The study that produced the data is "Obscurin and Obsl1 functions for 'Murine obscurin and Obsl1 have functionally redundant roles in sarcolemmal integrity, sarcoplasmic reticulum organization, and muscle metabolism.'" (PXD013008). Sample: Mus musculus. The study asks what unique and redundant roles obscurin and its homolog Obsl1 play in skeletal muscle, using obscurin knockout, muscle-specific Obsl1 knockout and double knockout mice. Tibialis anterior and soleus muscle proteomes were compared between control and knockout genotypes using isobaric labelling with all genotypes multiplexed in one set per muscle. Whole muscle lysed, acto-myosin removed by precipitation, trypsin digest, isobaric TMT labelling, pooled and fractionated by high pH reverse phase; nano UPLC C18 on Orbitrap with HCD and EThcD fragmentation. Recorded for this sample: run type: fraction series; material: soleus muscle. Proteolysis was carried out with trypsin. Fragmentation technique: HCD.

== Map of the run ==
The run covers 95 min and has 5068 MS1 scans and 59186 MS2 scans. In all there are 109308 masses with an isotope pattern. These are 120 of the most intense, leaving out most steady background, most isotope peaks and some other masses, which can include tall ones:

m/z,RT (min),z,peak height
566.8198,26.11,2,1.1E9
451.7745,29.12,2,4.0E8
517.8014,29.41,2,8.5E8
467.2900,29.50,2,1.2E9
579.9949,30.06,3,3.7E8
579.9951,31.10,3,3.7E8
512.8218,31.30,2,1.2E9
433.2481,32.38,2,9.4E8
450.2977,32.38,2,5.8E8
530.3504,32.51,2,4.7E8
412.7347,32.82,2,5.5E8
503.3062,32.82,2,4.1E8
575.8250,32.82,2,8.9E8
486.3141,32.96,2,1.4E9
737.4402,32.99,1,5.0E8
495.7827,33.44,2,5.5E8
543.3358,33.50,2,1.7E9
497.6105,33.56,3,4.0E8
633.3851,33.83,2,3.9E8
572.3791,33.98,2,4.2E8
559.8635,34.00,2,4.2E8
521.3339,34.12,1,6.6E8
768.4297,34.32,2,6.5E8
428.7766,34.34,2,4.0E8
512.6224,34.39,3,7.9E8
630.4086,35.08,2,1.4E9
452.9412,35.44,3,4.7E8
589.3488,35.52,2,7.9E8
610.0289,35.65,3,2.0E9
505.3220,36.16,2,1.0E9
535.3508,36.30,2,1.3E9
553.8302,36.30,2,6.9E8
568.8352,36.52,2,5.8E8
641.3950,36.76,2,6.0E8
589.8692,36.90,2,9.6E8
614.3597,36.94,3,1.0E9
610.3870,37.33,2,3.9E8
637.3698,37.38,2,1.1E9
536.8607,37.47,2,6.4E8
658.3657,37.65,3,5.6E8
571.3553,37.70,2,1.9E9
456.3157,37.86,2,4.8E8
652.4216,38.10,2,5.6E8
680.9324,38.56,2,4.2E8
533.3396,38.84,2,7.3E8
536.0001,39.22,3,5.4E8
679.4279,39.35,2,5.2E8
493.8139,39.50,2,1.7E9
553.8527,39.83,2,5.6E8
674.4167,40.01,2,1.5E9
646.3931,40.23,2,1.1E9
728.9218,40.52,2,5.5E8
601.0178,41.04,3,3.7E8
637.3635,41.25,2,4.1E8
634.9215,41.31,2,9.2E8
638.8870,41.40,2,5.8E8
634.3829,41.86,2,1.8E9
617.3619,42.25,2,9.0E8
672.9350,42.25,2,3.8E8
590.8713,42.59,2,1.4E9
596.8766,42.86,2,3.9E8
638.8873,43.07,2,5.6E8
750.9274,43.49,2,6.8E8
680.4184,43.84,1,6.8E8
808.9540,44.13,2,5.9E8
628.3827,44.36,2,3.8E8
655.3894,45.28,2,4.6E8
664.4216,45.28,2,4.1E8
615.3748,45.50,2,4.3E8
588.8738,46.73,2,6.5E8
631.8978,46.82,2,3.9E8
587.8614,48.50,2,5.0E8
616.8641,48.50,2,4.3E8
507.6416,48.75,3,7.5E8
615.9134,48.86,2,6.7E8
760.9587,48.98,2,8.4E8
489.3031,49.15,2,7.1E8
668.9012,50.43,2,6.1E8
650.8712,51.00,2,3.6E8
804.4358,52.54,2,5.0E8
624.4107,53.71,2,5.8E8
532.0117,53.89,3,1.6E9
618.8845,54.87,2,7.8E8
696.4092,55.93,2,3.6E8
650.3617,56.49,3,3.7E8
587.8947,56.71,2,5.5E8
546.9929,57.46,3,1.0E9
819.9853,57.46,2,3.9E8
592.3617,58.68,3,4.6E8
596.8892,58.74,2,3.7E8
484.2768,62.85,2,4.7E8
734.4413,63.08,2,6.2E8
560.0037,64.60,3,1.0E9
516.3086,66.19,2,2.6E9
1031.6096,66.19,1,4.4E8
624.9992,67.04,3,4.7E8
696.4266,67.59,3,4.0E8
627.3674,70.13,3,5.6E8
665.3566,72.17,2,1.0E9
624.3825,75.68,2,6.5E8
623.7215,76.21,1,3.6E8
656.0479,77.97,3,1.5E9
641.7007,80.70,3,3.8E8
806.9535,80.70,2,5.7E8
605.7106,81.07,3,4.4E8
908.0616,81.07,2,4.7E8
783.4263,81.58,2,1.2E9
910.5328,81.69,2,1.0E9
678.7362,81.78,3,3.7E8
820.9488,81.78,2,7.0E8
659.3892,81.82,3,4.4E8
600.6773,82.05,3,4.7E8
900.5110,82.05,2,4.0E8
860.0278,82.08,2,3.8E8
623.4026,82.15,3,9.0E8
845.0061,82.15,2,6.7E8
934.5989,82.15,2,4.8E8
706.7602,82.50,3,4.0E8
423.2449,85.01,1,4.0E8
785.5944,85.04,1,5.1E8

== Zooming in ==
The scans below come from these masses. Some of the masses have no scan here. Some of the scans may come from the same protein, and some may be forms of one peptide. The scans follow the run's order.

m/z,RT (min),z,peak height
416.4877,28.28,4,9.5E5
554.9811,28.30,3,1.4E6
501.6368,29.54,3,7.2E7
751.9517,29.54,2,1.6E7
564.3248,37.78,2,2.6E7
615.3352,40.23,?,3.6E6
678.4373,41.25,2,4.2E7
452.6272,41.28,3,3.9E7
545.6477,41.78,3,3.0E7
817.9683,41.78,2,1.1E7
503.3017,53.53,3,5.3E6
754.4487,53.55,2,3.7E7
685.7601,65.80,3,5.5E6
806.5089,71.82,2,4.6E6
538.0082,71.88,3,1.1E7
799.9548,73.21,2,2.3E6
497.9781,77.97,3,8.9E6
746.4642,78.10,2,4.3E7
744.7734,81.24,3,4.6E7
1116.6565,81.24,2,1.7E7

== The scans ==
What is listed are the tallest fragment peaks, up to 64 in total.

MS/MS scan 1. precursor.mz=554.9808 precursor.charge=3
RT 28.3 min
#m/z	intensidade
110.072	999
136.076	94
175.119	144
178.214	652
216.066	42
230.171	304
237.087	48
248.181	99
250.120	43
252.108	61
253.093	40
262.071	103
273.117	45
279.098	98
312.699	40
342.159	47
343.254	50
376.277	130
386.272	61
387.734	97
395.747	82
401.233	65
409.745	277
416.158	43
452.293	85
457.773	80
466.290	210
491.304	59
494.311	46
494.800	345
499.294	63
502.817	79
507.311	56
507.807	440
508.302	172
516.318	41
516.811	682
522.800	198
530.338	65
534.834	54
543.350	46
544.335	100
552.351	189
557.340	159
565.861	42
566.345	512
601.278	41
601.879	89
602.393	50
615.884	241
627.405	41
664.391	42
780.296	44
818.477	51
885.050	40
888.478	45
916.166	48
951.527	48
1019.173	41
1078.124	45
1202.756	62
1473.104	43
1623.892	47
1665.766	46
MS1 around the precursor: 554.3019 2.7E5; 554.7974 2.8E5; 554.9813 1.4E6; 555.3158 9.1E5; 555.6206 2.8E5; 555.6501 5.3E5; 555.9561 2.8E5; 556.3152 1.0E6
Candidate peptides:
- [+229.1629]-RPPTHITVVHNY (95%)
From: Carnitine O-acetyltransferase (Crat, P47934)
Labelled peaks: 386.272: b1 +[+229.1629]-R; 818.477: b5; 409.745: b5^2; 466.290: b6^2 +I; 516.811: b7^2 +T; 566.345: b8^2 +V; 615.884: b9^2 +V; 279.098: y2-NH3; 416.158: y3-NH3; 664.391: b4-NH3; 401.233: b5-NH3^2; 457.773: b6-NH3^2; 507.807: b7-H2O^2; 508.302: b7-NH3^2; 557.340: b8-H2O^2; 252.108: internal HN; 110.072: imm. H; 136.076: imm. Y; 230.171: cleaved tag

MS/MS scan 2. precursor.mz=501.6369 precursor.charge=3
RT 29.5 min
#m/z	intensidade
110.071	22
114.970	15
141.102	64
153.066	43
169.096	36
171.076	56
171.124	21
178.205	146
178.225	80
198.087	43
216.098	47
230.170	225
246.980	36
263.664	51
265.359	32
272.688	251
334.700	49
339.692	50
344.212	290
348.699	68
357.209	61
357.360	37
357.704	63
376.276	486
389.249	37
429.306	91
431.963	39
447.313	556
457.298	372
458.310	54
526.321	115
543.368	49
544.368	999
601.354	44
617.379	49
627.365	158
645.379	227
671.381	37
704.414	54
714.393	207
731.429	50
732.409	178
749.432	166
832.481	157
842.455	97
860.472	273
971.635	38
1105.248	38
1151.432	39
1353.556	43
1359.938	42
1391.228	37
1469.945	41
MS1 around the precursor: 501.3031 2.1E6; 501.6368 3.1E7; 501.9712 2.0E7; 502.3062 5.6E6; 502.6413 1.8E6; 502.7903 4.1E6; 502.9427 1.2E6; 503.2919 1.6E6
Candidate peptides:
- [+229.1629]-NLSTSQVPAK[+229.1629] (99%)
From: Carnitine O-acetyltransferase (Crat, P47934)
Labelled peaks: 376.276: y1 +K[+229.1629]; 447.313: y2 +A; 544.368: y3 +P; 272.688: y3^2; 344.212: b1 +[+229.1629]-N; 457.298: b2 +L; 645.379: b4 +ST; 732.409: b5 +S; 860.472: b6 +Q; 526.321: b3-H2O; 627.365: b4-H2O; 714.393: b5-H2O; 842.455: b6-H2O; 429.306: a2; 617.379: a4; 704.414: a5; 141.102: internal PA-CO; 169.096: internal PA; 198.087: internal SQ-H2O; 216.098: internal SQ; 230.170: cleaved tag

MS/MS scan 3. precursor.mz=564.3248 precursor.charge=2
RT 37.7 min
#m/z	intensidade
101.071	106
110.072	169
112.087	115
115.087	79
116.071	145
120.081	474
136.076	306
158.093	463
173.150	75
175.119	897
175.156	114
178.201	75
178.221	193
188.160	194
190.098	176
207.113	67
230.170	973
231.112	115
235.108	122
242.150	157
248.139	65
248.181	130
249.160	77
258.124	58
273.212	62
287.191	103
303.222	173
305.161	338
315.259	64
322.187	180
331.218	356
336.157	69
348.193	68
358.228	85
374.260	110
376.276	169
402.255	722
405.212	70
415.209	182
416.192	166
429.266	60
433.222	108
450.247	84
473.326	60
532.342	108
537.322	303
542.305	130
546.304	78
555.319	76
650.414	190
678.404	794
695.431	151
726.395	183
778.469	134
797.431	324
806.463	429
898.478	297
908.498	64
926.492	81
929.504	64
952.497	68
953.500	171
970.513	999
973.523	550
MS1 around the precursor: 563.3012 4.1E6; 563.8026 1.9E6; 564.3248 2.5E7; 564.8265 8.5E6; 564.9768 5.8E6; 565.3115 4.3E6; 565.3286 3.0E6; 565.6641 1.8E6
Candidate peptides:
- [+229.1629]-TAYLQFR (95%)
From: Carnitine O-acetyltransferase (Crat, P47934)
Labelled peaks: 175.119: y1 +R; 322.187: y2 +F; 450.247: y3 +Q; 726.395: y5 +YL; 797.431: y6 +A; 331.218: b1 +[+229.1629]-T; 402.255: b2 +A; 678.404: b4 +YL; 806.463: b5 +Q; 158.093: y1-NH3; 305.161: y2-NH3; 433.222: y3-NH3; 546.304: y4-NH3; 303.222: a1; 374.260: a2; 537.322: a3; 778.469: a5; 555.319: p-H2O^2; 207.113: internal AY-CO; 235.108: internal AY; 242.150: internal LQ; 348.193: internal AYL; 405.212: internal YLQ; 101.071: imm. Q; 112.087: imm. R-NH3; 120.081: imm. F; 136.076: imm. Y; 230.170: cleaved tag

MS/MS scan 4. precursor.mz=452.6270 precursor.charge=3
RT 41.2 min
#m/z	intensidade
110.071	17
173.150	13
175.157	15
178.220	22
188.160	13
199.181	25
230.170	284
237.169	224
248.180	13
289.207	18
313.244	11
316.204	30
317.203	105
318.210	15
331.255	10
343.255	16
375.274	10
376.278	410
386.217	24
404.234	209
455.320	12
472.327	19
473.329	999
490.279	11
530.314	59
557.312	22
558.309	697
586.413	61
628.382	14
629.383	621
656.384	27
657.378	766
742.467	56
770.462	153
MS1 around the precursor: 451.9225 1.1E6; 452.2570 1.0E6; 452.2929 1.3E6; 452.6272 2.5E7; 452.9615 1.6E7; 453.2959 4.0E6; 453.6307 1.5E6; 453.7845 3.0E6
Candidate peptides:
- [+229.1629]-SSPGVILPK[+229.1629] (99%)
From: Carnitine O-acetyltransferase (Crat, P47934)
Labelled peaks: 376.278: y1 +K[+229.1629]; 473.329: y2 +P; 237.169: y2^2; 586.413: y3 +L; 317.203: b1 +[+229.1629]-S; 404.234: b2 +S; 558.309: b4 +PG; 657.378: b5 +V; 770.462: b6 +I; 455.320: y2-H2O; 289.207: a1; 530.314: a4; 629.383: a5; 742.467: a6; 230.170: cleaved tag

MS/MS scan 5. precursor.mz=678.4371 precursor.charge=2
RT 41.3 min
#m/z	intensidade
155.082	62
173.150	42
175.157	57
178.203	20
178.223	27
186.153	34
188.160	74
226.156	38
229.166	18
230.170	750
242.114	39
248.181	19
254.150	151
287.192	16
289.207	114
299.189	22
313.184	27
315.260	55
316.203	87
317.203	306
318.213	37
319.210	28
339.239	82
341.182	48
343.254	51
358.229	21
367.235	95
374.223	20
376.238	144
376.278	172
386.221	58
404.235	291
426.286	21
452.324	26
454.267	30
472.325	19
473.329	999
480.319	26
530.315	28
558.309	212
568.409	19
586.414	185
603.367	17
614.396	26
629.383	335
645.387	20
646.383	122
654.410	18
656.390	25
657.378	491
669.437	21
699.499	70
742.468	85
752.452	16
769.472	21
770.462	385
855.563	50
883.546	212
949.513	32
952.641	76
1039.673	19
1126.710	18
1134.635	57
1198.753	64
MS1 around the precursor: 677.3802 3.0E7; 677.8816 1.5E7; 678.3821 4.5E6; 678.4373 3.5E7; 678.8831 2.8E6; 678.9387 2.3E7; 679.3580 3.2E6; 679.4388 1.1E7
The same neutral mass as scan 4, in a different charge state and at about the same time. Recurring here: scan 4's b1, b2, b4, b5, b6, y1, y2 and y3.
Candidate peptides:
- [+229.1629]-SSPGVILPK[+229.1629] (99%)
From: Carnitine O-acetyltransferase (Crat, P47934)
Labelled peaks: 376.278: y1 +K[+229.1629]; 473.329: y2 +P; 586.414: y3 +L; 699.499: y4 +I; 952.641: y7 +PGV; 1039.673: y8 +S; 317.203: b1 +[+229.1629]-S; 404.235: b2 +S; 558.309: b4 +PG; 657.378: b5 +V; 770.462: b6 +I; 883.546: b7 +L; 386.221: b2-H2O; 752.452: b6-H2O; 289.207: a1; 376.238: a2; 530.315: a4; 629.383: a5; 742.468: a6; 669.437: p-H2O^2; 155.082: internal PG; 242.114: internal SPG; 254.150: internal PGV; 341.182: internal SPGV; 367.235: internal PGVI; 480.319: internal PGVIL; 230.170: cleaved tag

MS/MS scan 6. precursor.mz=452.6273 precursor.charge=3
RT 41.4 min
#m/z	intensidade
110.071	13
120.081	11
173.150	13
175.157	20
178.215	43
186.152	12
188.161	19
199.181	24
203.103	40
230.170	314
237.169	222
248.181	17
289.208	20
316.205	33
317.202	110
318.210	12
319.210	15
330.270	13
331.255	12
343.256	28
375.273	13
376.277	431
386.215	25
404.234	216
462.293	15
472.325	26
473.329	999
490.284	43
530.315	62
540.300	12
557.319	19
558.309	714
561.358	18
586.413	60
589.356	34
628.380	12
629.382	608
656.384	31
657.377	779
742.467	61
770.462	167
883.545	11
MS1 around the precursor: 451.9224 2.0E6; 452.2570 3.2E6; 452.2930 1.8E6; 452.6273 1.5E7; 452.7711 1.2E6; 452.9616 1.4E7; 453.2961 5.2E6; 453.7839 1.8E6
Same neutral mass as scan 5, at another charge and at about the same time. The peaks in common include scan 5's b2, b4, b5, b6, b7, y1, y2 and y3.
Candidate peptides:
- [+229.1629]-SSPGVILPK[+229.1629] (99%)
From: Carnitine O-acetyltransferase (Crat, P47934)
Labelled peaks: 376.277: y1 +K[+229.1629]; 473.329: y2 +P; 237.169: y2^2; 586.413: y3 +L; 317.202: b1 +[+229.1629]-S; 404.234: b2 +S; 558.309: b4 +PG; 657.377: b5 +V; 770.462: b6 +I; 883.545: b7 +L; 540.300: b4-H2O; 289.208: a1; 530.315: a4; 629.382: a5; 742.467: a6; 230.170: cleaved tag

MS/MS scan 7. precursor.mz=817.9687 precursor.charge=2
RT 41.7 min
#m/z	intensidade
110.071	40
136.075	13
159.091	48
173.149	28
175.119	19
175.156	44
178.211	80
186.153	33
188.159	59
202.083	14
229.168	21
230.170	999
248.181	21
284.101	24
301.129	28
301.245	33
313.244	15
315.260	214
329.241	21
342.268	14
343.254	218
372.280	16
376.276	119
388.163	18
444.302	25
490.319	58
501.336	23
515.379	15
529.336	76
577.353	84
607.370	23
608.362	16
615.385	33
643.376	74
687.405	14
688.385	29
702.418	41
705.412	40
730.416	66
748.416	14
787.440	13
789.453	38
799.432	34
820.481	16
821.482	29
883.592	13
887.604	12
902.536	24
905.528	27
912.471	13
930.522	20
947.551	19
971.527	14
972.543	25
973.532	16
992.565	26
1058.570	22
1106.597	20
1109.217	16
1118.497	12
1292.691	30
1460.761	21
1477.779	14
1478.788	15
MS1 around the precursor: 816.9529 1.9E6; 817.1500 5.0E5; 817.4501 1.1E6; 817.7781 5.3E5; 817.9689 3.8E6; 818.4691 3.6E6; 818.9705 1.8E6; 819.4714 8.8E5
Candidate peptides:
- [+229.1629]-IWNSSLQSNK[+229.1629] (99%)
From: Carnitine O-acetyltransferase (Crat, P47934)
Labelled peaks: 376.276: y1 +K[+229.1629]; 490.319: y2 +N; 577.353: y3 +S; 705.412: y4 +Q; 905.528: y6 +SL; 992.565: y7 +S; 1106.597: y8 +N; 1292.691: y9 +W; 343.254: b1 +[+229.1629]-I; 529.336: b2 +W; 643.376: b3 +N; 730.416: b4 +S; 930.522: b6 +SL; 1058.570: b7 +Q; 687.405: y4-H2O; 688.385: y4-NH3; 799.432: b5-H2O; 315.260: a1; 501.336: a2; 615.385: a3; 702.418: a4; 902.536: a6; 388.163: internal WNS; 159.091: imm. W; 230.170: cleaved tag

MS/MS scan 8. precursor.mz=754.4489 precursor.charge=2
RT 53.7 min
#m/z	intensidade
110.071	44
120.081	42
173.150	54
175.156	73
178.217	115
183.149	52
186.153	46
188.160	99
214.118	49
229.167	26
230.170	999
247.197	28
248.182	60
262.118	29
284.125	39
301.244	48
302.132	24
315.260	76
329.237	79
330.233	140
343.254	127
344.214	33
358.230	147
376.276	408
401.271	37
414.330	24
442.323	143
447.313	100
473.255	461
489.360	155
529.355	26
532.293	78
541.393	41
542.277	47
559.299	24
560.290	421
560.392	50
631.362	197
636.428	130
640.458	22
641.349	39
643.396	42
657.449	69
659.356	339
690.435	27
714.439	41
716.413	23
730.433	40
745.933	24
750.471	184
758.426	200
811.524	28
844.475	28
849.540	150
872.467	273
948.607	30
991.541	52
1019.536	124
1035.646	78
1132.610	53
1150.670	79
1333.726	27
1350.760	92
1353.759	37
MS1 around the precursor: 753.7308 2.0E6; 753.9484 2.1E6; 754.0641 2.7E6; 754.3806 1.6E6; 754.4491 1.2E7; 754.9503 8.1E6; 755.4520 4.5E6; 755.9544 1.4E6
Candidate peptides:
- [+229.1629]-QDSVVNFLK[+229.1629] (99%)
From: Carnitine O-acetyltransferase (Crat, P47934)
Labelled peaks: 376.276: y1 +K[+229.1629]; 489.360: y2 +L; 636.428: y3 +F; 750.471: y4 +N; 849.540: y5 +V; 948.607: y6 +V; 1035.646: y7 +S; 1150.670: y8 +D; 358.230: b1 +[+229.1629]-Q; 473.255: b2 +D; 560.290: b3 +S; 659.356: b4 +V; 758.426: b5 +V; 872.467: b6 +N; 1019.536: b7 +F; 1132.610: b8 +L; 542.277: b3-H2O; 641.349: b4-H2O; 330.233: a1; 532.293: a3; 631.362: a4; 730.433: a5; 844.475: a6; 991.541: a7; 745.933: p-NH3^2; 214.118: internal VN; 262.118: internal NF; 284.125: internal DSV-H2O; 302.132: internal DSV; 120.081: imm. F; 230.170: cleaved tag

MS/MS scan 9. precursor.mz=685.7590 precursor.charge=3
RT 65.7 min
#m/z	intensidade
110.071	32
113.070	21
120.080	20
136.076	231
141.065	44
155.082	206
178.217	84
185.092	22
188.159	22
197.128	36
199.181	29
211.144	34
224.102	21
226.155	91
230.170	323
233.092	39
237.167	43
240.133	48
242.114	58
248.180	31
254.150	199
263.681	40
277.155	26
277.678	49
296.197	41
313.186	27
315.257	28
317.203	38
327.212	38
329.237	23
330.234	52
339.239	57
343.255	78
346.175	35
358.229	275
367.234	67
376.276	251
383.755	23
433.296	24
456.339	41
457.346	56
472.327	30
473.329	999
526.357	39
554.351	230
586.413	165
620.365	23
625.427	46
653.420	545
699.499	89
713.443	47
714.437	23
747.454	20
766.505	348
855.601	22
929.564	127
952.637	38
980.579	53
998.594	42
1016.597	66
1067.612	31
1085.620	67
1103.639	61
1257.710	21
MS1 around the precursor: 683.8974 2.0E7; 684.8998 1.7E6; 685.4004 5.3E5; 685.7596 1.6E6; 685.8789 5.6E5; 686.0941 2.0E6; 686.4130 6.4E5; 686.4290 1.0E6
Relative to scan 6, this peptide measures about 699.40 Da heavier. Shared peaks include that scan's y1, y2, y2^2 and y3. Shifted by that mass: scan 6's b1 to 1016.597 (b7 here), b2 to 1103.639 (b8 here), b4 to 1257.710 (b10 here).
Candidate peptides:
- [+229.1629]-QPVVIYSSPGVILPK[+229.1629] (99%)
From: Carnitine O-acetyltransferase (Crat, P47934)
Labelled peaks: 376.276: y1 +K[+229.1629]; 473.329: y2 +P; 237.167: y2^2; 586.413: y3 +L; 699.499: y4 +I; 952.637: y7 +PGV; 358.229: b1 +[+229.1629]-Q; 554.351: b3 +PV; 653.420: b4 +V; 766.505: b5 +I; 929.564: b6 +Y; 1016.597: b7 +S; 1103.639: b8 +S; 1257.710: b10 +PG; 998.594: b7-H2O; 1085.620: b8-H2O; 330.234: a1; 526.357: a3; 625.427: a4; 155.082: internal PG; 185.092: internal SP; 197.128: internal PV; 211.144: internal LP; 224.102: internal SPG-H2O; 242.114: internal SPG; 254.150: internal PGV; 277.155: internal IY; 296.197: internal PVV; 367.234: internal PGVI; 136.076: imm. Y; 230.170: cleaved tag

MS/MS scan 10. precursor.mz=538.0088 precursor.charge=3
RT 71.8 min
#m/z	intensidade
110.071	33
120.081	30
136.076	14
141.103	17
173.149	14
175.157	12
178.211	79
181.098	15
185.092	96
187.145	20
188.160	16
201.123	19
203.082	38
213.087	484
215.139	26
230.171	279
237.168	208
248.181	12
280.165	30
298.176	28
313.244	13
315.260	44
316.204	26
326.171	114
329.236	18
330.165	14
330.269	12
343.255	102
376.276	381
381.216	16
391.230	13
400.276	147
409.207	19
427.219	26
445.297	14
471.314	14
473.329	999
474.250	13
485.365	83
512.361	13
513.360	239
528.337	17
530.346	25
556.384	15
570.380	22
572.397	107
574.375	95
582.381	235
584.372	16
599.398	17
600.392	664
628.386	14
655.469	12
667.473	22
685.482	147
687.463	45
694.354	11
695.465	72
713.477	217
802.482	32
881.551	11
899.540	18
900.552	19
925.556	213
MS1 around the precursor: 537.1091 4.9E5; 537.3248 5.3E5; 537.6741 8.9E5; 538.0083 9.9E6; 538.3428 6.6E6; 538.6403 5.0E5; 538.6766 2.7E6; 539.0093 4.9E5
Candidate peptides:
- [+229.1629]-LGLSIPDLTPK[+229.1629] (99%)
From: Transmembrane protein 65 (Tmem65, Q4VAE3)
Labelled peaks: 376.276: y1 +K[+229.1629]; 473.329: y2 +P; 237.168: y2^2; 574.375: y3 +T; 687.463: y4 +L; 802.482: y5 +D; 899.540: y6 +P; 343.255: b1 +[+229.1629]-L; 400.276: b2 +G; 513.360: b3 +L; 600.392: b4 +S; 713.477: b5 +I; 925.556: b7 +PD; 582.381: b4-H2O; 695.465: b5-H2O; 315.260: a1; 485.365: a3; 572.397: a4; 685.482: a5; 185.092: internal PD-CO; 187.145: internal LT-CO; 201.123: internal LS; 213.087: internal PD; 215.139: internal LT; 280.165: internal SIP-H2O; 298.176: internal SIP; 326.171: internal IPD; 330.165: internal DLT; 427.219: internal PDLT; 230.171: cleaved tag

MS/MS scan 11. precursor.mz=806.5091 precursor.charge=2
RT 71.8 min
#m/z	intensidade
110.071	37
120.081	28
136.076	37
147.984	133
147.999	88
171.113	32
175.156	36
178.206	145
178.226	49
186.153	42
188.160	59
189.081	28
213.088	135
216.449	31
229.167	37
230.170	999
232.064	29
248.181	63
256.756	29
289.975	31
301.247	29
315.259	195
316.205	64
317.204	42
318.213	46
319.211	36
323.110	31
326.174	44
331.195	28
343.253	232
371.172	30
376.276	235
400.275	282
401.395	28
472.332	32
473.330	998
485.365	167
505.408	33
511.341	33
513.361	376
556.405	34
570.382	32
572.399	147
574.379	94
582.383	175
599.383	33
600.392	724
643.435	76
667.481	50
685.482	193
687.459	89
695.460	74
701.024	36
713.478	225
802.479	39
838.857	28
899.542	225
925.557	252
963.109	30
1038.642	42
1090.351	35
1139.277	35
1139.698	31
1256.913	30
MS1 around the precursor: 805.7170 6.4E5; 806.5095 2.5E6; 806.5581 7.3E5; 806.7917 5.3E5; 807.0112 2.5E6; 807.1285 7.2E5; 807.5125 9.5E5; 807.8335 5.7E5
The same neutral mass as scan 10, at another charge and at about the same time. Shared peaks include scan 10's b4, b5, b7, y1, y2, y3, y4 and y6.
Candidate peptides:
- [+229.1629]-LGLSIPDLTPK[+229.1629] (99%)
From: Transmembrane protein 65 (Tmem65, Q4VAE3)
Labelled peaks: 376.276: y1 +K[+229.1629]; 473.330: y2 +P; 574.379: y3 +T; 687.459: y4 +L; 899.542: y6 +PD; 343.253: b1 +[+229.1629]-L; 400.275: b2 +G; 513.361: b3 +L; 600.392: b4 +S; 713.478: b5 +I; 925.557: b7 +PD; 1038.642: b8 +L; 1139.698: b9 +T; 582.383: b4-H2O; 695.460: b5-H2O; 315.259: a1; 485.365: a3; 572.399: a4; 685.482: a5; 171.113: internal GL; 213.088: internal PD; 326.174: internal IPD; 230.170: cleaved tag

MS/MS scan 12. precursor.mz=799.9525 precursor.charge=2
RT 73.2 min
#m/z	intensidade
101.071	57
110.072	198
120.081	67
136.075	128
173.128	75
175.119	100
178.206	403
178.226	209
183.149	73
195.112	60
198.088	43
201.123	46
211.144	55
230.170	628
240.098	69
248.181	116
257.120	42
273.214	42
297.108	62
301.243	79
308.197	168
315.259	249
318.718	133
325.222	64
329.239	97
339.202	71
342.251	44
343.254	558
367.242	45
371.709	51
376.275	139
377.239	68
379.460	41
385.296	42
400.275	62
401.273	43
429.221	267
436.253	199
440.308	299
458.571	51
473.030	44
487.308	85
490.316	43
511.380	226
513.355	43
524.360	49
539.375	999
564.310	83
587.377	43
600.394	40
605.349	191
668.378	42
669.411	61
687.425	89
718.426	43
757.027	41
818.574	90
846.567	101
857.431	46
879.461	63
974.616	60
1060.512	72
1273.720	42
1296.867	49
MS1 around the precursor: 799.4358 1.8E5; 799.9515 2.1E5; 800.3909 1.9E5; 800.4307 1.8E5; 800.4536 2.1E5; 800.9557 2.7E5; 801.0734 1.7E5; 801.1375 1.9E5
Candidate peptides:
- [+229.1629]-LPVPPLQQSLDY (98%)
From: Carnitine O-acetyltransferase (Crat, P47934)
Labelled peaks: 297.108: y2 +DY; 1060.512: y9; 343.254: b1 +[+229.1629]-L; 440.308: b2 +P; 539.375: b3 +V; 846.567: b6 +PPL; 974.616: b7 +Q; 315.259: a1; 511.380: a3; 818.574: a6; 308.197: internal PPL; 339.202: internal PLQ; 436.253: internal PPLQ; 564.310: internal PPLQQ; 101.071: imm. Q; 136.075: imm. Y; 230.170: cleaved tag

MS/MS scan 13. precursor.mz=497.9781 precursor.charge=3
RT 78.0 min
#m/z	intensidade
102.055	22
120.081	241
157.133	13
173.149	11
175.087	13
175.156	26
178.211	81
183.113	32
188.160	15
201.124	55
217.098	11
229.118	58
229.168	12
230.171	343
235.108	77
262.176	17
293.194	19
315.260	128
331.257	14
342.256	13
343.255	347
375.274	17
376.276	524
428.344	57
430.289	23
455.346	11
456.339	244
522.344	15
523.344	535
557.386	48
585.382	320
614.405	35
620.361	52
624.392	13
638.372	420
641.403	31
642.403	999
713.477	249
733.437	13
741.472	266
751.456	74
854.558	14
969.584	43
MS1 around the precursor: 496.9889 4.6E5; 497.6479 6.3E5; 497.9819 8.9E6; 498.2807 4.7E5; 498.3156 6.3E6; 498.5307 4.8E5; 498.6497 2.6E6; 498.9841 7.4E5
Candidate peptides:
- [+229.1629]-LIEGVLDFK[+229.1629] (99%)
From: Carnitine O-acetyltransferase (Crat, P47934)
Labelled peaks: 376.276: y1 +K[+229.1629]; 523.344: y2 +F; 262.176: y2^2; 638.372: y3 +D; 751.456: y4 +L; 343.255: b1 +[+229.1629]-L; 456.339: b2 +I; 585.382: b3 +E; 642.403: b4 +G; 741.472: b5 +V; 854.558: b6 +L; 969.584: b7 +D; 620.361: y3-H2O; 624.392: b4-H2O; 315.260: a1; 428.344: a2; 557.386: a3; 614.405: a4; 713.477: a5; 201.124: internal LD-CO; 229.118: internal LD; 102.055: imm. E; 120.081: imm. F; 230.171: cleaved tag

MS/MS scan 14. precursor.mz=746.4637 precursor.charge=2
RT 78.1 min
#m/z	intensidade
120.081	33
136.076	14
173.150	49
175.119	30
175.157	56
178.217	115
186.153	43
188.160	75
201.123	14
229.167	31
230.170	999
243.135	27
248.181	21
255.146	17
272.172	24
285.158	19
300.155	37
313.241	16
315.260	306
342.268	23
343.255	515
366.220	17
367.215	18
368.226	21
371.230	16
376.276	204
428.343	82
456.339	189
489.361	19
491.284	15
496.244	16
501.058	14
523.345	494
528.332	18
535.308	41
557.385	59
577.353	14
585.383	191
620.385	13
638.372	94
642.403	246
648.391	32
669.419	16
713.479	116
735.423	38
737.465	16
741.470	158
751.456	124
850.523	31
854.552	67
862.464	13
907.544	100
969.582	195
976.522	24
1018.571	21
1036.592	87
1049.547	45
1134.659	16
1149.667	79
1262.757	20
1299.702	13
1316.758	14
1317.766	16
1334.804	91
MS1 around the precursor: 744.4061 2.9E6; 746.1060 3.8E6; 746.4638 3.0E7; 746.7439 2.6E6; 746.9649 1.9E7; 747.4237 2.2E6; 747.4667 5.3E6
The same neutral mass as scan 13, at another charge and at about the same time. Shared peaks include scan 13's b4, b5, b6, b7, y1, y2, y3 and y4.
Candidate peptides:
- [+229.1629]-LIEGVLDFK[+229.1629] (99%)
From: Carnitine O-acetyltransferase (Crat, P47934)
Labelled peaks: 376.276: y1 +K[+229.1629]; 523.345: y2 +F; 638.372: y3 +D; 751.456: y4 +L; 850.523: y5 +V; 907.544: y6 +G; 1036.592: y7 +E; 1149.667: y8 +I; 343.255: b1 +[+229.1629]-L; 456.339: b2 +I; 585.383: b3 +E; 642.403: b4 +G; 741.470: b5 +V; 854.552: b6 +L; 969.582: b7 +D; 1018.571: y7-H2O; 315.260: a1; 428.343: a2; 557.385: a3; 713.479: a5; 737.465: p-H2O^2; 243.135: internal IE; 300.155: internal IEG; 120.081: imm. F; 230.170: cleaved tag

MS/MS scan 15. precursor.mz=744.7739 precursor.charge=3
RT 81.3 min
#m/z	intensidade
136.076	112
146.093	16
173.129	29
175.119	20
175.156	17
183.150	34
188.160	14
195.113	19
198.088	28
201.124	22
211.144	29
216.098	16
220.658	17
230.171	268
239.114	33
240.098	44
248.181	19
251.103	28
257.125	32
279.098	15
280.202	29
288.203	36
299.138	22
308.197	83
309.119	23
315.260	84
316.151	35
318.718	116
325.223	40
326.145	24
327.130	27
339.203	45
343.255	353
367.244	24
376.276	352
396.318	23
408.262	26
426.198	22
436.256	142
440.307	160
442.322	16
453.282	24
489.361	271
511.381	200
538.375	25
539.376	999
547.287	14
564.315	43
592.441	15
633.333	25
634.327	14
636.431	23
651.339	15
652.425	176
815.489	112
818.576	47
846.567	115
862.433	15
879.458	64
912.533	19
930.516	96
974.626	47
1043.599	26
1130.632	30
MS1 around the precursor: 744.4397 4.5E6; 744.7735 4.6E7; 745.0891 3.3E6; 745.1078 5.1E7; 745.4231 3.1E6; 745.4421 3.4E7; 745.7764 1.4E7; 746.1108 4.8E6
Compared with scan 12, this peptide measures about 633.41 Da heavier. Shared peaks include scan 12's b1, b2, b3, b6 and b7. Shifted by that mass: scan 12's y2 to 930.516 (y5 here).
Candidate peptides:
- [+229.1629]-LPVPPLQQSLDYYLK[+229.1629] (99%)
From: Carnitine O-acetyltransferase (Crat, P47934)
Labelled peaks: 376.276: y1 +K[+229.1629]; 489.361: y2 +L; 652.425: y3 +Y; 815.489: y4 +Y; 930.516: y5 +D; 1043.599: y6 +L; 1130.632: y7 +S; 343.255: b1 +[+229.1629]-L; 440.307: b2 +P; 539.376: b3 +V; 636.431: b4 +P; 846.567: b6 +PL; 974.626: b7 +Q; 315.260: a1; 511.381: a3; 818.576: a6; 173.129: internal SL-CO; 183.150: internal PL-CO; 195.113: internal PP; 198.088: internal QS-H2O; 201.124: internal SL; 211.144: internal PL; 216.098: internal QS; 251.103: internal DY-CO; 257.125: internal QQ; 279.098: internal DY; 308.197: internal PPL; 316.151: internal SLD; 339.203: internal PLQ; 436.256: internal PPLQ; 564.315: internal PPLQQ; 136.076: imm. Y; 230.171: cleaved tag

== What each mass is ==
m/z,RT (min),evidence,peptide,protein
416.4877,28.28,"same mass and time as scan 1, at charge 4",[+229.1629]-RPPTHITVVHNY,Crat
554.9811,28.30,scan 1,[+229.1629]-RPPTHITVVHNY,Crat
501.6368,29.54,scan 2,[+229.1629]-NLSTSQVPAK[+229.1629],Crat
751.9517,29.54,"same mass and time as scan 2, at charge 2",[+229.1629]-NLSTSQVPAK[+229.1629],Crat
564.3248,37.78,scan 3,[+229.1629]-TAYLQFR,Crat
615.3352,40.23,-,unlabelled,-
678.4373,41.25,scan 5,[+229.1629]-SSPGVILPK[+229.1629],Crat
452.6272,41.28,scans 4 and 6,[+229.1629]-SSPGVILPK[+229.1629],Crat
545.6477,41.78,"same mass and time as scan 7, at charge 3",[+229.1629]-IWNSSLQSNK[+229.1629],Crat
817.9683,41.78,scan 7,[+229.1629]-IWNSSLQSNK[+229.1629],Crat
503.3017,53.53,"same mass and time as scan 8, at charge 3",[+229.1629]-QDSVVNFLK[+229.1629],Crat
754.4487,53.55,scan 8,[+229.1629]-QDSVVNFLK[+229.1629],Crat
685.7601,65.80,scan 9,[+229.1629]-QPVVIYSSPGVILPK[+229.1629],Crat
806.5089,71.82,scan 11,[+229.1629]-LGLSIPDLTPK[+229.1629],Tmem65
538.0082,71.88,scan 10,[+229.1629]-LGLSIPDLTPK[+229.1629],Tmem65
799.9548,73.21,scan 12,[+229.1629]-LPVPPLQQSLDY,Crat
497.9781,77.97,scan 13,[+229.1629]-LIEGVLDFK[+229.1629],Crat
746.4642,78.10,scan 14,[+229.1629]-LIEGVLDFK[+229.1629],Crat
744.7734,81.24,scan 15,[+229.1629]-LPVPPLQQSLDYYLK[+229.1629],Crat
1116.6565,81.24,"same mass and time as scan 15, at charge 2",[+229.1629]-LPVPPLQQSLDYYLK[+229.1629],Crat

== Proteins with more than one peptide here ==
- Scans 1, 2, 3, 4, 5, 6, 7, 8, 9, 12, 13, 14 and 15: 10 peptides of Carnitine O-acetyltransferase (Crat, P47934). These scans cover residues 38-52, 105-126, 142-150, 187-195, 198-209, 236-245 and 550-559 of its 626 residues.